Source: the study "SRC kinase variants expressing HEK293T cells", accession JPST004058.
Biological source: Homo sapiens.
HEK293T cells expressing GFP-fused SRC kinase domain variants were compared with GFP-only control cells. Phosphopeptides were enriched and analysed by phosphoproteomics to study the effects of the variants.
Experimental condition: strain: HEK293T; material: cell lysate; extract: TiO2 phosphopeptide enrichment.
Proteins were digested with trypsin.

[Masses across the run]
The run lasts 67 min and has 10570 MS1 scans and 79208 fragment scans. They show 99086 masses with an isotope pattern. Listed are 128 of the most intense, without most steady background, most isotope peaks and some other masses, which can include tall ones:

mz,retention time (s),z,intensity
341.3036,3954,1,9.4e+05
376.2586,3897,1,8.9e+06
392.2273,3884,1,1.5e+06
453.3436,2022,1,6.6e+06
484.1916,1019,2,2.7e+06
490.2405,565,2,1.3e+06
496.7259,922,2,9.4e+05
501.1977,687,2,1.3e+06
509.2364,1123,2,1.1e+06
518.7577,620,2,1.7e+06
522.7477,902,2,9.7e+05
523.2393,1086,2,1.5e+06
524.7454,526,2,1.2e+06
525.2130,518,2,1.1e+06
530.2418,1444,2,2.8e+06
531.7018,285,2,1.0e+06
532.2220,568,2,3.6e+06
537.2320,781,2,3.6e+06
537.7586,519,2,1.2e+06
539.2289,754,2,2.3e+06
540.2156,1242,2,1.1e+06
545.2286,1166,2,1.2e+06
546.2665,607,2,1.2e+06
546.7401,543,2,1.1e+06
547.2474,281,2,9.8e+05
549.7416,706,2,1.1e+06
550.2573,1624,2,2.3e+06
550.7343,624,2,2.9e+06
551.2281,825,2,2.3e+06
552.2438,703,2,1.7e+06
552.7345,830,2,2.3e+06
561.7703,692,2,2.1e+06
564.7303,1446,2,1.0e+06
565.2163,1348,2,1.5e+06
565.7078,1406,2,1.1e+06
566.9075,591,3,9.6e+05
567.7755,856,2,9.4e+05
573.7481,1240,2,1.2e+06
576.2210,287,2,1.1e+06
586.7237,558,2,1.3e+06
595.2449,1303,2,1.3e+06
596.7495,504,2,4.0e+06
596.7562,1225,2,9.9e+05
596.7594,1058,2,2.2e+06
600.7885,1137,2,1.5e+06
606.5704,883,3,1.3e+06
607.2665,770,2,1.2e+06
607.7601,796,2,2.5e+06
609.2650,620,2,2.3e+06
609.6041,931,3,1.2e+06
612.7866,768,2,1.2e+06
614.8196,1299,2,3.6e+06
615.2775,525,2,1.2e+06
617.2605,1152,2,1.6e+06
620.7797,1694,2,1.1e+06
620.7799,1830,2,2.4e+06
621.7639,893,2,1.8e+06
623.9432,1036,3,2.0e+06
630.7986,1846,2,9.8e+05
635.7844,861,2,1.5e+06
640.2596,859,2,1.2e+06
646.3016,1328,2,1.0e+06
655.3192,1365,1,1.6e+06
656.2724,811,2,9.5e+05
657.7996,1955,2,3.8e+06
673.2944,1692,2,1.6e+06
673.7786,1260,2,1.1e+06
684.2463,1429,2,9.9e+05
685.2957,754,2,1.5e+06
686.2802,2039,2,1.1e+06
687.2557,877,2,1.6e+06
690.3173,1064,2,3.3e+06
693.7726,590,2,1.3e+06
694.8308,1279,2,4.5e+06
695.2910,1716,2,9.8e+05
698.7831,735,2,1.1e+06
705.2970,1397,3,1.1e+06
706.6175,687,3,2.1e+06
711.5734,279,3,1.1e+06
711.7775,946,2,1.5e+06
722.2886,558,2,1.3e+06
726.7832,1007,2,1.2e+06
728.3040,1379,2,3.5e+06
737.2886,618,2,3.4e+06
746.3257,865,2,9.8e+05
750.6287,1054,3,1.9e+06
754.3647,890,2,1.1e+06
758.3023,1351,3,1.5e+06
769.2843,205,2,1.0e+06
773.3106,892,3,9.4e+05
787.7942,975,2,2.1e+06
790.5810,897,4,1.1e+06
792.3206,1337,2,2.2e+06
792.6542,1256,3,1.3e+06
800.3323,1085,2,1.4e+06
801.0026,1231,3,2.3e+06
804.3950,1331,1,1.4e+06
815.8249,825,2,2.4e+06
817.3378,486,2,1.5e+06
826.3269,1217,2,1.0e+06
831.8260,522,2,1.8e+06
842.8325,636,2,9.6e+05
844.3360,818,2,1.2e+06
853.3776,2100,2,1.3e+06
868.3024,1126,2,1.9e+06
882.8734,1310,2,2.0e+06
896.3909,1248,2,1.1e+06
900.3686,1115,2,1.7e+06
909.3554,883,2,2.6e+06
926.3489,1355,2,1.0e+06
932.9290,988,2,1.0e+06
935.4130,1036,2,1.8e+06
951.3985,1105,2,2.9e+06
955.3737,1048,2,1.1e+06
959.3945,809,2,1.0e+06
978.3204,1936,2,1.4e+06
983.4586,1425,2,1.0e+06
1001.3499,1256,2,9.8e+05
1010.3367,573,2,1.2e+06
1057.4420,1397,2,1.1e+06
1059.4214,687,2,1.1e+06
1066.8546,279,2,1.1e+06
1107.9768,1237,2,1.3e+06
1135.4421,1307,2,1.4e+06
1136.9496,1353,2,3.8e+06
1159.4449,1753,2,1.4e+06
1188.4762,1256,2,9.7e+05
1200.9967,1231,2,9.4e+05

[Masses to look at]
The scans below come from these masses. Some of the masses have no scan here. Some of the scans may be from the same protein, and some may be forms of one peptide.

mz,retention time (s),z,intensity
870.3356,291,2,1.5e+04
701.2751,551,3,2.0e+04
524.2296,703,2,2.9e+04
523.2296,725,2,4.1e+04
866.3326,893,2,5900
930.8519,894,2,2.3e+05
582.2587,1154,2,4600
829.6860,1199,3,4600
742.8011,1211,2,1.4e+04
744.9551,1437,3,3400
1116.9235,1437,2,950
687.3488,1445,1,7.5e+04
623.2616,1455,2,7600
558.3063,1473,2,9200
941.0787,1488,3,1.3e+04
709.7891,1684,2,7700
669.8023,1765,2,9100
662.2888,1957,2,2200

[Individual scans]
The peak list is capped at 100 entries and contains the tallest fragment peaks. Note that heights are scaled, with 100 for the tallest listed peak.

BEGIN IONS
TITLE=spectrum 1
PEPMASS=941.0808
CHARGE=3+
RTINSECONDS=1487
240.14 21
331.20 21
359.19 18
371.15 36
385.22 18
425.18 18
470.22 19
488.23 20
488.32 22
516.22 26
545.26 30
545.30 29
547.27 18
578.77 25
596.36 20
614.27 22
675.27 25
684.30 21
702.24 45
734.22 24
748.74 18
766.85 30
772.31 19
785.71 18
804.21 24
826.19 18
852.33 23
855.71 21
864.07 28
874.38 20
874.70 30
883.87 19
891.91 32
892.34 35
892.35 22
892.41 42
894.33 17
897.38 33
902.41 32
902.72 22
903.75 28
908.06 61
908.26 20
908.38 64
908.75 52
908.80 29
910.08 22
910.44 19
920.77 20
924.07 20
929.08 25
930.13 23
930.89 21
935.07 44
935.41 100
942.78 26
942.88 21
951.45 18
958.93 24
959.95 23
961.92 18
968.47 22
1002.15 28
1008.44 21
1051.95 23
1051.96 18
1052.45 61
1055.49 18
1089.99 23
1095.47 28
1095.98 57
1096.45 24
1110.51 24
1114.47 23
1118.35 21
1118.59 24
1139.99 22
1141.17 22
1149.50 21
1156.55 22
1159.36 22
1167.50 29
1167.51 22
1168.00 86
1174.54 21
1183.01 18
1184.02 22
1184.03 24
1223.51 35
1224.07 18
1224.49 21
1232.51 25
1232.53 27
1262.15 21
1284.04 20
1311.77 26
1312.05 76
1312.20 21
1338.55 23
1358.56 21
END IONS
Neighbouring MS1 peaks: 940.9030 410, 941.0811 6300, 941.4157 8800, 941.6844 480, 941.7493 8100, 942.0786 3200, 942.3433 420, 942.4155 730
First choice: VTGTEGSSSTLVDY[Phospho]TSTSSTGGS[Phospho]PVRK
Probability correct: 0.45
Runners-up: VTGTEGSSSTLVDYTS[Phospho]TSSTGGS[Phospho]PVRK (0.10); VTGTEGSSSTLVDY[Phospho]TSTSS[Phospho]TGGSPVRK (0.05); VTGTEGSSSTLVDY[Phospho]TSTSST[Phospho]GGSPVRK (0.05); something unlisted (0.35)
The fragments leave the site open.
Protein: E3 ubiquitin-protein ligase RBBP6 (RBBP6, Q7Z6E9), if the peptide is right
Ion assignments for the first candidate: 935.41 [p-NH3^3], 935.07 [p-H2O^3], 1223.51 [y23-NH3^2], 545.26 [b6], 1167.50 [y22^2], 1095.47 [y20^2], 578.77 [y11^2], 1051.95 [y19^2], 1089.99 [y21-H3PO4^2], 1156.55 [y11], 968.47 [y9], 331.20 [a4], 1008.44 [y18^2], 488.23 [b5], 470.22 [b5-H2O], 1183.01 [y23-H3PO4^2], 359.19 [b4], 1055.49 [y10]

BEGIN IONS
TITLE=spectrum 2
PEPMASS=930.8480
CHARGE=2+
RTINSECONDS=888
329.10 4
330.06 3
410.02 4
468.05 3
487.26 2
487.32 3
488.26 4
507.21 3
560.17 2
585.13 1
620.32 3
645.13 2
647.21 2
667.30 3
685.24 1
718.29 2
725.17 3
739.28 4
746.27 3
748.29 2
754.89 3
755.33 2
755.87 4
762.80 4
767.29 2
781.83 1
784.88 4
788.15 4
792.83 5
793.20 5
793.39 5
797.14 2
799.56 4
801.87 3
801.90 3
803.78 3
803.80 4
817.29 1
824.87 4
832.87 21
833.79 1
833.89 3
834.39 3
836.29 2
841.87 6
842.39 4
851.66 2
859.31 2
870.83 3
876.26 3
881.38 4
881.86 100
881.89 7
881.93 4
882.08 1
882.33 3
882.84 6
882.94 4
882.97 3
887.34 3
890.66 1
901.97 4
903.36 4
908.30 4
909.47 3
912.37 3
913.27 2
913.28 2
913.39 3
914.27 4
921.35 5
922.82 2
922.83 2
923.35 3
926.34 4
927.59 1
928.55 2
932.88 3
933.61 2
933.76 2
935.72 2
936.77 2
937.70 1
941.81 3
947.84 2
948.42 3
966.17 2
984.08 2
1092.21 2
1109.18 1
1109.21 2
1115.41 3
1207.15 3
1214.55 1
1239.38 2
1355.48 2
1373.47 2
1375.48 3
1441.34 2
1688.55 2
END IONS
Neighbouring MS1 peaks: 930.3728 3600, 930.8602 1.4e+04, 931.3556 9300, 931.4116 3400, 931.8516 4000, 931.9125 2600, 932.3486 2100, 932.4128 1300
First choice: C[Carbamidomethyl]QTSASLEAS[Phospho]QLTMS[Phospho]S
Probability correct: 0.20
Runners-up: C[Carbamidomethyl]QTSASLEAS[Phospho]QLTMSS[Phospho] (0.10); C[Carbamidomethyl]QTSASLEAS[Phospho]QLT[Phospho]MSS (0.10); C[Carbamidomethyl]QTSAS[Phospho]LEASQLTMSS[Phospho] (0.05); something unlisted (0.55)
The fragments leave the site open.
Protein: Isoform 3 of Probable RNA/DNA demethylase ALKBH6 (ALKBH6, Q3KRA9-3), if the peptide is right
Ion assignments for the first candidate: 881.86 [p-H3PO4^2], 948.42 [b9], 746.27 [y6], 1115.41 [b10], 913.28 [y7]

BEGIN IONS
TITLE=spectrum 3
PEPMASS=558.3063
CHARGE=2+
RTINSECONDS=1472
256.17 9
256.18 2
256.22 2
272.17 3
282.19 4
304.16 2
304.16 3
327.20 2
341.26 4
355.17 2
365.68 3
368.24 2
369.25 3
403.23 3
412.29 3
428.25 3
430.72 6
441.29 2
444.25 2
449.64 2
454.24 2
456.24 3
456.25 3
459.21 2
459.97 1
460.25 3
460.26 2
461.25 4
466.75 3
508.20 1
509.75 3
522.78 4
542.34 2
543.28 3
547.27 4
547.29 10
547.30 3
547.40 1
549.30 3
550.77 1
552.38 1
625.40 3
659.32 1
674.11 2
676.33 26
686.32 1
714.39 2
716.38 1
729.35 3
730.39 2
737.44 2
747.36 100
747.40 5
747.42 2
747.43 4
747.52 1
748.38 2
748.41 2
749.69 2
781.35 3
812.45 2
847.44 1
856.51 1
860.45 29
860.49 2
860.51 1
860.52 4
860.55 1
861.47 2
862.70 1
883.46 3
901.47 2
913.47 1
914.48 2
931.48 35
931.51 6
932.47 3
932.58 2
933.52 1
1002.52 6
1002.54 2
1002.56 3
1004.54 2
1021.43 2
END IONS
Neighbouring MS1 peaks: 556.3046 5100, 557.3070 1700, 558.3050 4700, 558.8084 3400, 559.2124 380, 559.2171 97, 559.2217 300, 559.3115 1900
First choice: LAAIAESGVER
Probability correct: 0.99
Protein: Proteasome subunit beta type-6 (PSMB6, P28072)
Ion assignments: 747.36 [y7], 931.48 [y9], 860.45 [y8], 676.33 [y6], 547.29 [y5], 256.17 [b3], 430.72 [y8^2], 1002.52 [y10], 365.68 [y7-NH3^2], 369.25 [b4], 304.16 [y2], 403.23 [y3], 729.35 [y7-H2O], 460.25 [y4], 549.30 [p-H2O^2], 812.45 [b9], 913.47 [y9-H2O]

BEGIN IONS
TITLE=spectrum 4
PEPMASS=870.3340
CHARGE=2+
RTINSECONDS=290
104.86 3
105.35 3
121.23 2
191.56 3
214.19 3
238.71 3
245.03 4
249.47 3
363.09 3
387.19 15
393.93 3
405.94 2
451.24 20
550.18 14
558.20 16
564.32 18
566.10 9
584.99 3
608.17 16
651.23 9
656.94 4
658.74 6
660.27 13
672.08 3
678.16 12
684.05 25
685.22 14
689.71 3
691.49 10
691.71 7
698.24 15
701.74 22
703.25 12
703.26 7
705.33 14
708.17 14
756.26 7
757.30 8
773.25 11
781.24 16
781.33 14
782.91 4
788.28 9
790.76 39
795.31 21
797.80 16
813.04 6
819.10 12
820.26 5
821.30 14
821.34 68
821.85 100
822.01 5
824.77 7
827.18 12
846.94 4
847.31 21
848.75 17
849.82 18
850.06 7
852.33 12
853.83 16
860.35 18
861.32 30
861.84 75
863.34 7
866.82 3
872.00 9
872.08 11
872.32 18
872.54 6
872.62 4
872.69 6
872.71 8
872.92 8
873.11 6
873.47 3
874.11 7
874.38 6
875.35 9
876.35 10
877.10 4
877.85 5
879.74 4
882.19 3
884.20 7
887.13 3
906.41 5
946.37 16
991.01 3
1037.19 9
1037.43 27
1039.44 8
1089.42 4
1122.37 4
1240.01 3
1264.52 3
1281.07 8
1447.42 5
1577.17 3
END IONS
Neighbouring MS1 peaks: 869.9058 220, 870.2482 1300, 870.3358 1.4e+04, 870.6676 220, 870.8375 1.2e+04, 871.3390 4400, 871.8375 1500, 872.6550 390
First choice: KTDY[Phospho]DTREYSSS[Phospho]K
Probability correct: 0.40
Runners-up: KTDY[Phospho]DTREY[Phospho]SSSK (0.15); KTDY[Phospho]DTREYS[Phospho]SSK (0.15); KTDY[Phospho]DTREYSS[Phospho]SK (0.15); something unlisted (0.15)
The fragments leave the site open.
Protein: E3 ubiquitin-protein ligase RBBP6 (RBBP6, Q7Z6E9)
Ion assignments for the first candidate: 821.85 [p-H3PO4^2 M+1], 821.34 [p-H3PO4^2], 861.32 [p-H2O^2], 1037.43 [y8], 698.24 [y10^2], 685.22 [b5-H2O], 703.25 [b5], 651.23 [y5], 788.28 [b12-H2O^2], 757.30 [y12-H3PO4^2], 1089.42 [b8]

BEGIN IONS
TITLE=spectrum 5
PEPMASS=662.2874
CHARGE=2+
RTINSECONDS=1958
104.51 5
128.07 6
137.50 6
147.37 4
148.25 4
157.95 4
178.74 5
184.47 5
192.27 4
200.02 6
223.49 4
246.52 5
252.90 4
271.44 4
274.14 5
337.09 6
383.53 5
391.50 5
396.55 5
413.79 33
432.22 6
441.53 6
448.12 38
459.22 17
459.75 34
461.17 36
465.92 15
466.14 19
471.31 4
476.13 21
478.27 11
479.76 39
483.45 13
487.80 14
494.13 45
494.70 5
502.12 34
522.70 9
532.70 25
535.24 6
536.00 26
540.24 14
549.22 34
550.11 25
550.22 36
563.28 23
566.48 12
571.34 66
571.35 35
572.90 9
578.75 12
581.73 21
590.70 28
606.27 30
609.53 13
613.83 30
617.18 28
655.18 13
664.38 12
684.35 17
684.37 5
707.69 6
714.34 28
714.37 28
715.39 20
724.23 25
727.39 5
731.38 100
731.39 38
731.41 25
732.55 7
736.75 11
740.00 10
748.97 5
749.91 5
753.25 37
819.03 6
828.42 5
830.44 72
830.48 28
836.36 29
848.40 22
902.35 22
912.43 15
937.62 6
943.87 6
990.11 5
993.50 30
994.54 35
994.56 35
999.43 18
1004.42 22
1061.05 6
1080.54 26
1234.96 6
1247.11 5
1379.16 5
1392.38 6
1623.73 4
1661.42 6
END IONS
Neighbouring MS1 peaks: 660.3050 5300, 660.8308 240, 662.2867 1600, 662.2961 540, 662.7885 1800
First choice: Y[Phospho]SYVC[Carbamidomethyl]PDLVK
Probability correct: 0.99
Protein: Actin-related protein 3 (ACTR3, P61158)
Ion assignments: 731.38 [y6], 830.44 [y7], 571.34 [y5], 494.13 [b3], 993.50 [y8], 714.34 [y6-NH3], 1080.54 [y9], 476.13 [b3-H2O], 466.14 [a3]

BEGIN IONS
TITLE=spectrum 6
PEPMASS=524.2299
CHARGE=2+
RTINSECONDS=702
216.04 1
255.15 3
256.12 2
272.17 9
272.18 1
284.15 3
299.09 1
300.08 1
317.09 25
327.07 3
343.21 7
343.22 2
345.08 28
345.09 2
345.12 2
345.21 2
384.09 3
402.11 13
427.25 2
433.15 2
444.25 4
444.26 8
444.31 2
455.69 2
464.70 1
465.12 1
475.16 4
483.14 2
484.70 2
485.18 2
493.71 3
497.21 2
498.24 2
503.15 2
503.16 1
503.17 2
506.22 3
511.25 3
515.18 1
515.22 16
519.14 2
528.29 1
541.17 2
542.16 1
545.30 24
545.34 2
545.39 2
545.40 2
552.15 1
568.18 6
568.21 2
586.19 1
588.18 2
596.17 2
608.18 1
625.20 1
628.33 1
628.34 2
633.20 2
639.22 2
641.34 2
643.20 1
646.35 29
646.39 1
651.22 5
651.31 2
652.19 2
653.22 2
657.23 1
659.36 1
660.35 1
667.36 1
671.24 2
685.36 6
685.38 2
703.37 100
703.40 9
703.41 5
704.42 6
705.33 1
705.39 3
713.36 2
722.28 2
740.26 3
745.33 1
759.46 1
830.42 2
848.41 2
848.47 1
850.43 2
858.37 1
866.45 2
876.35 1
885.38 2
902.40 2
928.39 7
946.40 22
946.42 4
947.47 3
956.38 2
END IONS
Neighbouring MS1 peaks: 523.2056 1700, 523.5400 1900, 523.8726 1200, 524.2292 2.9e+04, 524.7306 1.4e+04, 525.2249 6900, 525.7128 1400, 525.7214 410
First choice: TY[Phospho]GTTTAPR
Probability correct: 0.99
Protein: 182 kDa tankyrase-1-binding protein (TNKS1BP1, Q9C0C2)
Ion assignments: 703.37 [y7], 646.35 [y6], 345.08 [b2], 317.09 [a2], 545.30 [y5], 946.40 [y8], 515.22 [p-H2O^2], 402.11 [b3], 272.17 [y2], 444.26 [y4], 343.21 [y3], 928.39 [y8-H2O], 685.36 [y7-H2O], 475.16 [a4], 384.09 [b3-H2O], 327.07 [b2-H2O], 255.15 [y2-NH3], 628.34 [y6-H2O], 503.15 [b4], 586.19 [b5-H2O], 216.04 [Y(ph) immonium], 464.70 [y8-H2O^2]

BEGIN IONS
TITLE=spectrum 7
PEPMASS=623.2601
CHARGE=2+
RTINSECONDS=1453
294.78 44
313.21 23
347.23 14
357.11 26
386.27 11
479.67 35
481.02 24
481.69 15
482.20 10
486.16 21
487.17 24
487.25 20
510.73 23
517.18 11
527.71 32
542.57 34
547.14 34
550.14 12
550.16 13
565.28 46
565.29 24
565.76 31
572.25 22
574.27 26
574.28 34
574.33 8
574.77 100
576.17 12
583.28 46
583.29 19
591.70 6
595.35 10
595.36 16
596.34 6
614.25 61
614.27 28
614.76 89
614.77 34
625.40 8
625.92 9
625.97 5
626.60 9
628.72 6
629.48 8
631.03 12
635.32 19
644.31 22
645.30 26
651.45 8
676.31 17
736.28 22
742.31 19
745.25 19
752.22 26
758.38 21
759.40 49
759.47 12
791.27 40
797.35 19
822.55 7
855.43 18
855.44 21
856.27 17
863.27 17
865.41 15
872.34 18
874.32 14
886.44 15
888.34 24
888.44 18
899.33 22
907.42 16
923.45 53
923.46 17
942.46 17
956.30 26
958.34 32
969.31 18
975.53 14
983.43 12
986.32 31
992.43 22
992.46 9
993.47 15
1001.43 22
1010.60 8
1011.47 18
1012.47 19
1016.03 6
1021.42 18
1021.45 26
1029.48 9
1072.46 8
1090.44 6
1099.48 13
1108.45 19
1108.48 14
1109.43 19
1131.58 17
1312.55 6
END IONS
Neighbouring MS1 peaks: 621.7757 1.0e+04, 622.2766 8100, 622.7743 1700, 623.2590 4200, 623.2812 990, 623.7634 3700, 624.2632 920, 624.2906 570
First choice: HSSS[Phospho]GDTFSLK
Probability correct: 0.65
Runners-up: HSS[Phospho]SGDTFSLK (0.20)
The fragments leave the site open.
Protein: Nephrocystin-3 (NPHP3, Q7Z494)
Ion assignments for the first candidate: 614.76 [p-H2O^2 M+1], 614.25 [p-H2O^2], 923.45 [y9-H3PO4], 986.32 [b9], 574.27 [p-H3PO4^2], 752.22 [b7], 888.34 [b9-H3PO4], 1001.43 [b10-H3PO4], 1108.45 [y10], 1021.42 [y9], 347.23 [y3], 595.35 [y5], 1090.44 [y10-H2O]

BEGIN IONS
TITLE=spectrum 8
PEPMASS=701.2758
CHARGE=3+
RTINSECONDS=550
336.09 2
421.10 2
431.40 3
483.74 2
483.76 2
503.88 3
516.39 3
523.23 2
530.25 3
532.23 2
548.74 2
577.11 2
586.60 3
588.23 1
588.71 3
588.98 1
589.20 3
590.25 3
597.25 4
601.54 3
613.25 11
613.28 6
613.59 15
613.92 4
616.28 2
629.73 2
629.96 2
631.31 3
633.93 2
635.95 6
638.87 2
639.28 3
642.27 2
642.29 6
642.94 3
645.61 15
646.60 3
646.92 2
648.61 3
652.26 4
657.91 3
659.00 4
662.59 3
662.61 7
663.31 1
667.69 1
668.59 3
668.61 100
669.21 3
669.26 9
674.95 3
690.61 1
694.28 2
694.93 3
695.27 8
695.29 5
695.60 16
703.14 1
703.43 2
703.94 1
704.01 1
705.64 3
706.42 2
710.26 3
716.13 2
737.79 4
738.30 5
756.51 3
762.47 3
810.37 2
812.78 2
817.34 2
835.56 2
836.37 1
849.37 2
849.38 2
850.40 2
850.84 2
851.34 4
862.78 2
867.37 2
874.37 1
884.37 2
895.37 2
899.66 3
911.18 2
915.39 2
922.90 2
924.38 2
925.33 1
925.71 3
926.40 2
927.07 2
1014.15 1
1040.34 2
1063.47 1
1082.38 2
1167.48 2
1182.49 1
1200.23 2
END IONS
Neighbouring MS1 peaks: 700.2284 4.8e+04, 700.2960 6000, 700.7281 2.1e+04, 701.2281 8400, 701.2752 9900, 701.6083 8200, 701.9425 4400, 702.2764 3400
First choice: S[Phospho]PAEC[Carbamidomethyl]REEHS[Phospho]KTPEER
Probability correct: 0.70
Runners-up: S[Phospho]PAEC[Carbamidomethyl]REEHSKT[Phospho]PEER (0.20)
The fragments leave the site open.
Protein: 182 kDa tankyrase-1-binding protein (TNKS1BP1, Q9C0C2)
Ion assignments for the first candidate: 668.61 [p-H3PO4^3], 695.60 [p-NH3^3], 645.61 [y15^3], 613.59 [y14^3 M+1], 613.25 [y14^3], 695.27 [p-H2O^3], 613.28 [y5-H2O], 738.30 [b12-H3PO4^2 M+1], 737.79 [b12-H3PO4^2], 589.20 [b9^2 M+1], 631.31 [y5], 530.25 [y4], 588.71 [b9^2], 523.23 [y8-H2O^2], 926.40 [y7], 532.23 [y8^2], 850.84 [b14-H3PO4^2], 336.09 [b3], 1063.47 [y8]

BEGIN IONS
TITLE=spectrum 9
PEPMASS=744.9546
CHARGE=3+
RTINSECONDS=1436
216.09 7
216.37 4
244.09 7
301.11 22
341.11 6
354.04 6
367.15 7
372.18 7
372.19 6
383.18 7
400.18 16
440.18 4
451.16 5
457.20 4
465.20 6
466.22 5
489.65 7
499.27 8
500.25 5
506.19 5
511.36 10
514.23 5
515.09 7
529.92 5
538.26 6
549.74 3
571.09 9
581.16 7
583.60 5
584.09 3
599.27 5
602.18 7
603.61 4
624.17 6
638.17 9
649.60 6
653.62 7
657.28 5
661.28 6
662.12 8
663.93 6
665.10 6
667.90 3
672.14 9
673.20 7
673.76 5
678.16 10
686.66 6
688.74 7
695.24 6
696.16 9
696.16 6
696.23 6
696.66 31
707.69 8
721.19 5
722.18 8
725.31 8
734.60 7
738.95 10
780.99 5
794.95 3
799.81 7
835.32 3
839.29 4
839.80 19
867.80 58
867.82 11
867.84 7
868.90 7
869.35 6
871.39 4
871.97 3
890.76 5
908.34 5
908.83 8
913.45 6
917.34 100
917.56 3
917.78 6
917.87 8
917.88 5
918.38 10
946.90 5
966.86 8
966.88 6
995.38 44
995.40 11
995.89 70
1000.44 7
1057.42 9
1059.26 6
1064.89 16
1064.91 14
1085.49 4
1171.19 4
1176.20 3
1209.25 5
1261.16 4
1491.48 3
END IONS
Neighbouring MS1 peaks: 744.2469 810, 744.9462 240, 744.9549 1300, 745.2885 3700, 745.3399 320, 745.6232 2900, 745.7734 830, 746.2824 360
First choice: NEGVVGGEDY[Phospho]EEVDRY[Phospho]SR
Probability correct: 0.90
Protein: E3 ubiquitin-protein ligase ZNF598 (ZNF598, Q86UK7)
Ion assignments: 917.34 [y14^2], 995.89 [y16^2 M+1], 867.80 [y13^2], 995.38 [y16^2], 301.11 [b3], 400.18 [b4], 738.95 [p-H2O^3], 908.83 [y14-NH3^2], 725.31 [b8-NH3], 688.74 [y9^2], 244.09 [b2], 216.09 [a2], 538.26 [b6-H2O], 966.88 [y15^2], 372.19 [a4], 661.28 [y4], 663.93 [y16^3], 908.34 [y14-H2O^2], 839.29 [y12^2]

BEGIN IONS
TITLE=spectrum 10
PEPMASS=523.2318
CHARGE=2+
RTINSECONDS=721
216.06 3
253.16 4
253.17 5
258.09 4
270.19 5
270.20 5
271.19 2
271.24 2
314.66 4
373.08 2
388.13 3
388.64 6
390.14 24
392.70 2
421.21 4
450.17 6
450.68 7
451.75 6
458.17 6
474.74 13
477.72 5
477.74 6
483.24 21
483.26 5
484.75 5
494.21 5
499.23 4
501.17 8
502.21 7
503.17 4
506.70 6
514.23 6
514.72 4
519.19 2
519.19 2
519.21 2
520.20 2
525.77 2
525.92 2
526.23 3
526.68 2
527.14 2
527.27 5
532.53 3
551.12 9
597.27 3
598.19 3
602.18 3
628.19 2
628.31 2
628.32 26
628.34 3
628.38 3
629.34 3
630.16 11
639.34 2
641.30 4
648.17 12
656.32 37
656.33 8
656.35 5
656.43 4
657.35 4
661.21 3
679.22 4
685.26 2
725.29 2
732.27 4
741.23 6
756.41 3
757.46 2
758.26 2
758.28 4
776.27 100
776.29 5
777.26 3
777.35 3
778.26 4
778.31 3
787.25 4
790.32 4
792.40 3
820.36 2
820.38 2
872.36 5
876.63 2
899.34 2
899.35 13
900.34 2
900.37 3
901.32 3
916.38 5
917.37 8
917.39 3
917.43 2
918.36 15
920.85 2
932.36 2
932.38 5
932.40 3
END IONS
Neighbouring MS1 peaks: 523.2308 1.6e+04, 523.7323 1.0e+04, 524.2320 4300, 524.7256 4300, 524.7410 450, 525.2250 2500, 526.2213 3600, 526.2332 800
First choice: LRPC[Carbamidomethyl]EY[Phospho]K
Probability correct: 0.99
Protein: Zinc finger protein neuro-d4 (DPF1, Q92782)
Ion assignments: 776.27 [y5], 656.32 [b5], 628.32 [a5], 390.14 [y2], 899.35 [b6], 630.16 [internal PC[Carbamidomethyl]EY[Phospho]], 501.17 [y3-H2O], 388.64 [y5^2], 458.17 [y6-NH3^2], 450.17 [b6^2], 514.23 [p-H2O^2], 527.27 [b4], 253.17 [b2-NH3], 270.19 [b2], 514.72 [p-NH3^2], 679.22 [y4], 661.21 [y4-H2O], 519.19 [y3], 758.26 [y5-H2O], 932.36 [y6]

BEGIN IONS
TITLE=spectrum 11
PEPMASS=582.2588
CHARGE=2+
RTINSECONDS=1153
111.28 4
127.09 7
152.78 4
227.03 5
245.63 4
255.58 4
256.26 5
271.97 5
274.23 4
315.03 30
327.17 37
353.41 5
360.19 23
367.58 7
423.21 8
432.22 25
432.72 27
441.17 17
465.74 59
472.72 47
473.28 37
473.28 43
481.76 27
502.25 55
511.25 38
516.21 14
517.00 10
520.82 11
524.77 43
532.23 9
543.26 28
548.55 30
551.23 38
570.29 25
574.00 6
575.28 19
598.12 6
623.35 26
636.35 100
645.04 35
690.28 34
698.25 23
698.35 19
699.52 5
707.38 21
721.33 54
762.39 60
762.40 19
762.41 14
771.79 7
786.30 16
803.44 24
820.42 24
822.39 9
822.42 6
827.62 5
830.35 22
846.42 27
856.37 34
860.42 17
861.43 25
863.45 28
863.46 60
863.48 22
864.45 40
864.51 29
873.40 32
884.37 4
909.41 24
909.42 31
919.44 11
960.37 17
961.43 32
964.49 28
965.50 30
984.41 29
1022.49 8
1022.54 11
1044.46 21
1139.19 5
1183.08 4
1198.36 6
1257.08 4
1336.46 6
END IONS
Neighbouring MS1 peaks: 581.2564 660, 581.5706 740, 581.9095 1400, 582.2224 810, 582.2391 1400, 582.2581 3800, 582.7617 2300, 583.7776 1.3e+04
First choice: TTTGS[Phospho]YIANR
Probability correct: 0.90
Runners-up: TTT[Phospho]GSYIANR (0.05)
The fragments leave the site open.
Protein: Proteasome subunit beta type-6 (PSMB6, P28072)
Ion assignments for the first candidate: 636.35 [y5], 762.39 [y7-H3PO4], 473.28 [y4], 961.43 [y8], 965.50 [y9-H3PO4 M+1], 863.45 [y8-H3PO4], 964.49 [y9-H3PO4], 432.72 [y8-H3PO4^2 M+1], 432.22 [y8-H3PO4^2], 360.19 [y3], 1044.46 [y9-H2O], 786.30 [b7-H2O]

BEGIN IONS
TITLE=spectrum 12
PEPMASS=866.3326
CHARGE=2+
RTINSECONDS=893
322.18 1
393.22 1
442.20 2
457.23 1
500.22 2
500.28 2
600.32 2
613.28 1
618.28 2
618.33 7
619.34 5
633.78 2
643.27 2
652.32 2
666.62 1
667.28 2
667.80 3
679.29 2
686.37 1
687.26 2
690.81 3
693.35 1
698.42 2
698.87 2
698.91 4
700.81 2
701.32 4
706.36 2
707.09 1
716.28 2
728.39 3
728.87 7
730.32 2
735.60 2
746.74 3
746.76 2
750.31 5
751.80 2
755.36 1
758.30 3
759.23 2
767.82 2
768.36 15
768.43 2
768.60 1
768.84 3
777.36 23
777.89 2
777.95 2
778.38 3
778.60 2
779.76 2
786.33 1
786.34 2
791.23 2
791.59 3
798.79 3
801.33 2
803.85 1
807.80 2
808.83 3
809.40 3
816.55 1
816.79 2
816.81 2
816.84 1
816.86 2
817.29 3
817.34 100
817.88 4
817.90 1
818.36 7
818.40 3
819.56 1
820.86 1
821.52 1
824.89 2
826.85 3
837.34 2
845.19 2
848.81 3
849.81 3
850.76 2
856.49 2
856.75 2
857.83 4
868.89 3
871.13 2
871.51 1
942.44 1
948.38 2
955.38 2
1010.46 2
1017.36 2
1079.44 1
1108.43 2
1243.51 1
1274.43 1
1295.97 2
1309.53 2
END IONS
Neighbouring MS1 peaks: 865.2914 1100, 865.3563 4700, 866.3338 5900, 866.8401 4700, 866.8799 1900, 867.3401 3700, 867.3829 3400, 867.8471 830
First choice: unknown

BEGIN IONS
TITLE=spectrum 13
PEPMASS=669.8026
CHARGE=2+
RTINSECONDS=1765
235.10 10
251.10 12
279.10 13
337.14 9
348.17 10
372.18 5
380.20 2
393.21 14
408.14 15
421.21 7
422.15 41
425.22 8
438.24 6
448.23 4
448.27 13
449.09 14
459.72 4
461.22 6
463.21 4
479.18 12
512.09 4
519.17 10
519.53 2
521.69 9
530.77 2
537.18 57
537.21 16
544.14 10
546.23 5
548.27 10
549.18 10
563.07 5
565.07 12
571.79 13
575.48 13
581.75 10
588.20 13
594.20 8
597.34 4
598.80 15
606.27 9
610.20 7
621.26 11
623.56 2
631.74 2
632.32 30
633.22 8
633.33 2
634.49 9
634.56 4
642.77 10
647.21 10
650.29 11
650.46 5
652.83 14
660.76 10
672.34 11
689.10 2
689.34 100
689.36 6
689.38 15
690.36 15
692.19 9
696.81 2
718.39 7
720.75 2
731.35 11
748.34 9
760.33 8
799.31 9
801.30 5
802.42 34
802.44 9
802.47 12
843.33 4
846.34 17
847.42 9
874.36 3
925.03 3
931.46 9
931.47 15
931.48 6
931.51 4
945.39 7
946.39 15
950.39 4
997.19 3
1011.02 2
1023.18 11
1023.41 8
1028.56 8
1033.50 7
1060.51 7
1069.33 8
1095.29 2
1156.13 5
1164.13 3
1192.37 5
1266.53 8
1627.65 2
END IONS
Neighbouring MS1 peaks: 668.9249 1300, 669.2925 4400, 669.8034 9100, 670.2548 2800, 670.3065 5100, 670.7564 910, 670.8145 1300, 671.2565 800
First choice: DYEEIGPSIC[Carbamidomethyl]R
Probability correct: 0.99
Protein: Actin-related protein 3 (ACTR3, P61158)
Ion assignments: 689.34 [y6], 537.18 [b4], 422.15 [internal YEE], 802.42 [y7], 632.32 [y5], 408.14 [b3], 931.47 [y8], 393.21 [y7-NH3^2], 279.10 [b2], 251.10 [a2], 519.17 [b4-H2O], 1060.51 [y9], 448.23 [y3]

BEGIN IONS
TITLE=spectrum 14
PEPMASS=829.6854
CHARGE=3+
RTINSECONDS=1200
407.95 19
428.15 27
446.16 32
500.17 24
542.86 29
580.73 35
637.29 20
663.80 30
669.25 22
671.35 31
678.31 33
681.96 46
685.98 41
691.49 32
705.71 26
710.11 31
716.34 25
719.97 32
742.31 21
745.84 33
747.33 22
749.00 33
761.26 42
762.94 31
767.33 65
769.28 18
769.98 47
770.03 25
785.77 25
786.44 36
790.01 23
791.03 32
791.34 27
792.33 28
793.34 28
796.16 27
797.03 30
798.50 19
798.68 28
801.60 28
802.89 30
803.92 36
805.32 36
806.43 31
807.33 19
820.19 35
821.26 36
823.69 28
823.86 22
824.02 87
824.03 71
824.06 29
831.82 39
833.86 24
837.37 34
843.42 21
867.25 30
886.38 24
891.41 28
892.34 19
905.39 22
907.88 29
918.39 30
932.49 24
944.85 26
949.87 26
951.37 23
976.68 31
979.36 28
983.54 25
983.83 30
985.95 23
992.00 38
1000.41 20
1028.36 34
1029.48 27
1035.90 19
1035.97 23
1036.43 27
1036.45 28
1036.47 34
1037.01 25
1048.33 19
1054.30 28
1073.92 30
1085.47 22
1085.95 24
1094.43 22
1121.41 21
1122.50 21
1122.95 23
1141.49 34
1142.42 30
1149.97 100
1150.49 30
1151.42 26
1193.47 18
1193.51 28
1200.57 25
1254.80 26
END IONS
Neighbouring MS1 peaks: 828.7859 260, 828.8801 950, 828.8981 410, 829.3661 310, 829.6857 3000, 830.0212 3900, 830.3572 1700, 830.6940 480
First choice: TSETDDGVVGKSS[Phospho]DGEDEQQVPK
Probability correct: 0.50
Runners-up: TSETDDGVVGKS[Phospho]SDGEDEQQVPK (0.40)
The fragments leave the site open.
Protein: Nuclear factor interleukin-3-regulated protein (NFIL3, Q16649)
Ion assignments for the first candidate: 1149.97 [y21^2], 824.02 [p-NH3^3], 805.32 [b8], 1036.47 [y20-H3PO4^2], 1141.49 [y21-NH3^2], 797.03 [p-H3PO4^3], 1193.51 [y22^2], 891.41 [y16^2], 823.69 [p-H2O^3], 792.33 [y14^2], 1029.48 [y9], 944.85 [b18^2], 886.38 [b9-H2O], 985.95 [y19-H3PO4^2], 1085.47 [y20^2], 843.42 [y7]

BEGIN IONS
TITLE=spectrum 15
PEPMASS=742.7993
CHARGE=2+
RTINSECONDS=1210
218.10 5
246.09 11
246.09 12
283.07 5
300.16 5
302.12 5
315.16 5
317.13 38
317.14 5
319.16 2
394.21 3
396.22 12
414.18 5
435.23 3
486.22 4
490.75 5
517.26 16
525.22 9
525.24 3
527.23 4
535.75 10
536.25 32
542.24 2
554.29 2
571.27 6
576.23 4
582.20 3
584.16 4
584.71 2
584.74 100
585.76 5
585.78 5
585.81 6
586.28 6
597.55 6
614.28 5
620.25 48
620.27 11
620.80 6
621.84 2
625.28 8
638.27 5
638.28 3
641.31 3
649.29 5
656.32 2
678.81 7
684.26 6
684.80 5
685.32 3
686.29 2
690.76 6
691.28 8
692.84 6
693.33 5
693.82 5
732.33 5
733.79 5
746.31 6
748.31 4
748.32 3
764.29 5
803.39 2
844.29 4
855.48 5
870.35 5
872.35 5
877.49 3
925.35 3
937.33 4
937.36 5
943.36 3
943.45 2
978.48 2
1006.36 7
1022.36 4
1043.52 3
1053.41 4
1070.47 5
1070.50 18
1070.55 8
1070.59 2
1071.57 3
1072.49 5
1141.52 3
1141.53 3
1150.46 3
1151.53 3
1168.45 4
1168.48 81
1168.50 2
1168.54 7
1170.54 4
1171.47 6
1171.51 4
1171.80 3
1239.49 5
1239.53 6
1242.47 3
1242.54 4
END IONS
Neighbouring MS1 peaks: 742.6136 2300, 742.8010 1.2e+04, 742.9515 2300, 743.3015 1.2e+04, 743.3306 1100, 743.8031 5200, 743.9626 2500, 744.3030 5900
First choice: NMAPGAVC[Carbamidomethyl]S[Phospho]PGESK
Probability correct: 0.99
Protein: 182 kDa tankyrase-1-binding protein (TNKS1BP1, Q9C0C2)
Ion assignments: 584.74 [y11^2], 1168.48 [y11], 620.25 [y12^2], 317.13 [b3], 1070.50 [y11-H3PO4], 517.26 [y5], 246.09 [b2], 535.75 [y11-H3PO4^2], 525.22 [b6-NH3], 571.27 [y12-H3PO4^2], 586.28 [y6-H3PO4], 746.31 [y7-H3PO4], 684.26 [y6], 1239.49 [y12], 733.79 [p-H2O^2], 218.10 [a2], 414.18 [b4], 693.82 [p-H3PO4^2], 870.35 [b9-H3PO4], 844.29 [y7], 1053.41 [y10-H2O], 576.23 [y11-NH3^2], 925.35 [y8-H2O], 641.31 [b7], 1141.53 [y12-H3PO4], 1150.46 [y11-H2O], 943.36 [y8], 542.24 [b6]

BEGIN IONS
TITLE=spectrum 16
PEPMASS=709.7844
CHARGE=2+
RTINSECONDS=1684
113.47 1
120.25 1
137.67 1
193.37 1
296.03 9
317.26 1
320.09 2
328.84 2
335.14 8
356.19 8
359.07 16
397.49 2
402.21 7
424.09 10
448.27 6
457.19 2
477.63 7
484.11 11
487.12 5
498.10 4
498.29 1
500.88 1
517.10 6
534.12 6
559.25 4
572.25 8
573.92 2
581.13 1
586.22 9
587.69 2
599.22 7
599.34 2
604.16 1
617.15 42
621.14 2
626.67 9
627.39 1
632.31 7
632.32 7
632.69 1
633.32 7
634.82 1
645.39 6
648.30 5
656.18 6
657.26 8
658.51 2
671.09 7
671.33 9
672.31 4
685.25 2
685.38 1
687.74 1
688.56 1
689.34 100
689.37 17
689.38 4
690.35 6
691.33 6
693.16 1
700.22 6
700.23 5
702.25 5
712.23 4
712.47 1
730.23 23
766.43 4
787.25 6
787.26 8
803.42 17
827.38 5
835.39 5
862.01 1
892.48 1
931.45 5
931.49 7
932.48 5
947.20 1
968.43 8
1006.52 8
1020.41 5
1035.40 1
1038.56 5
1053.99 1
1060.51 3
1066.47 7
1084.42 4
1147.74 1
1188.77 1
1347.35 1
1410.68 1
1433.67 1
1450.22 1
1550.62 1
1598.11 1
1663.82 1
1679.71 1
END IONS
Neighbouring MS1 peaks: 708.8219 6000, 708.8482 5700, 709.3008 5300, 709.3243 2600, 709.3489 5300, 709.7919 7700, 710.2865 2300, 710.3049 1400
Against scan 13, the neutral mass is about 79.96 Da heavier. The peaks in common include scan 13's y5, y6, y8 and y9. Shifted by that mass: scan 13's b4 to 617.15.
First choice: DY[Phospho]EEIGPSIC[Carbamidomethyl]R
Probability correct: 0.99
Protein: Actin-related protein 3 (ACTR3, P61158)
Ion assignments: 689.34 [y6], 617.15 [b4], 730.23 [b5], 671.33 [y6-H2O], 787.26 [b6], 632.32 [y5], 931.45 [y8], 672.31 [y6-NH3], 712.23 [b5-H2O], 1084.42 [b9], 1060.51 [y9]

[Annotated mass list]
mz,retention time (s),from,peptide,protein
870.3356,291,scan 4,KTDY[Phospho]DTREYSSS[Phospho]K (site uncertain),RBBP6
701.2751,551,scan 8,S[Phospho]PAEC[Carbamidomethyl]REEHS[Phospho]KTPEER (site uncertain),TNKS1BP1
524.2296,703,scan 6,TY[Phospho]GTTTAPR,TNKS1BP1
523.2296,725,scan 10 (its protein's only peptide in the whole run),LRPC[Carbamidomethyl]EY[Phospho]K,DPF1 (rests on one peptide)
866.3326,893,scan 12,unknown,-
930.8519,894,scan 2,C[Carbamidomethyl]QTSASLEAS[Phospho]QLTMS[Phospho]S (only a guess),"ALKBH6, if the peptide is right"
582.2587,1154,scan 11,TTTGS[Phospho]YIANR (site uncertain),PSMB6
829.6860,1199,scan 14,TSETDDGVVGKSS[Phospho]DGEDEQQVPK (site uncertain),NFIL3
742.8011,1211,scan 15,NMAPGAVC[Carbamidomethyl]S[Phospho]PGESK,TNKS1BP1
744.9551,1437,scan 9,NEGVVGGEDY[Phospho]EEVDRY[Phospho]SR,ZNF598
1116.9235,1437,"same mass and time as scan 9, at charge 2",NEGVVGGEDY[Phospho]EEVDRY[Phospho]SR,ZNF598
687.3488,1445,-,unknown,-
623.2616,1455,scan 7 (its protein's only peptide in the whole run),HSSS[Phospho]GDTFSLK (site uncertain),NPHP3 (rests on one peptide)
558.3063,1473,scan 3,LAAIAESGVER,PSMB6
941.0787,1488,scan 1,VTGTEGSSSTLVDY[Phospho]TSTSSTGGS[Phospho]PVRK (only a guess),"RBBP6, if the peptide is right"
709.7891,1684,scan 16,DY[Phospho]EEIGPSIC[Carbamidomethyl]R,ACTR3
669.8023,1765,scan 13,DYEEIGPSIC[Carbamidomethyl]R,ACTR3
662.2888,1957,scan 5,Y[Phospho]SYVC[Carbamidomethyl]PDLVK,ACTR3

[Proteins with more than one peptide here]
- Scans 3 and 11: 2 peptides of Proteasome subunit beta type-6 (PSMB6, P28072). These scans cover residues 54-63 and 210-220 of its 239 residues.
- Scans 5, 13 and 16: 2 peptides of Actin-related protein 3 (ACTR3, P61158). These scans cover residues 231-240 and 399-409 of its 418 residues.
- Scans 6, 8 and 15: 3 peptides of 182 kDa tankyrase-1-binding protein (TNKS1BP1, Q9C0C2). These scans cover residues 201-209, 228-243 and 1289-1302 of its 1729 residues.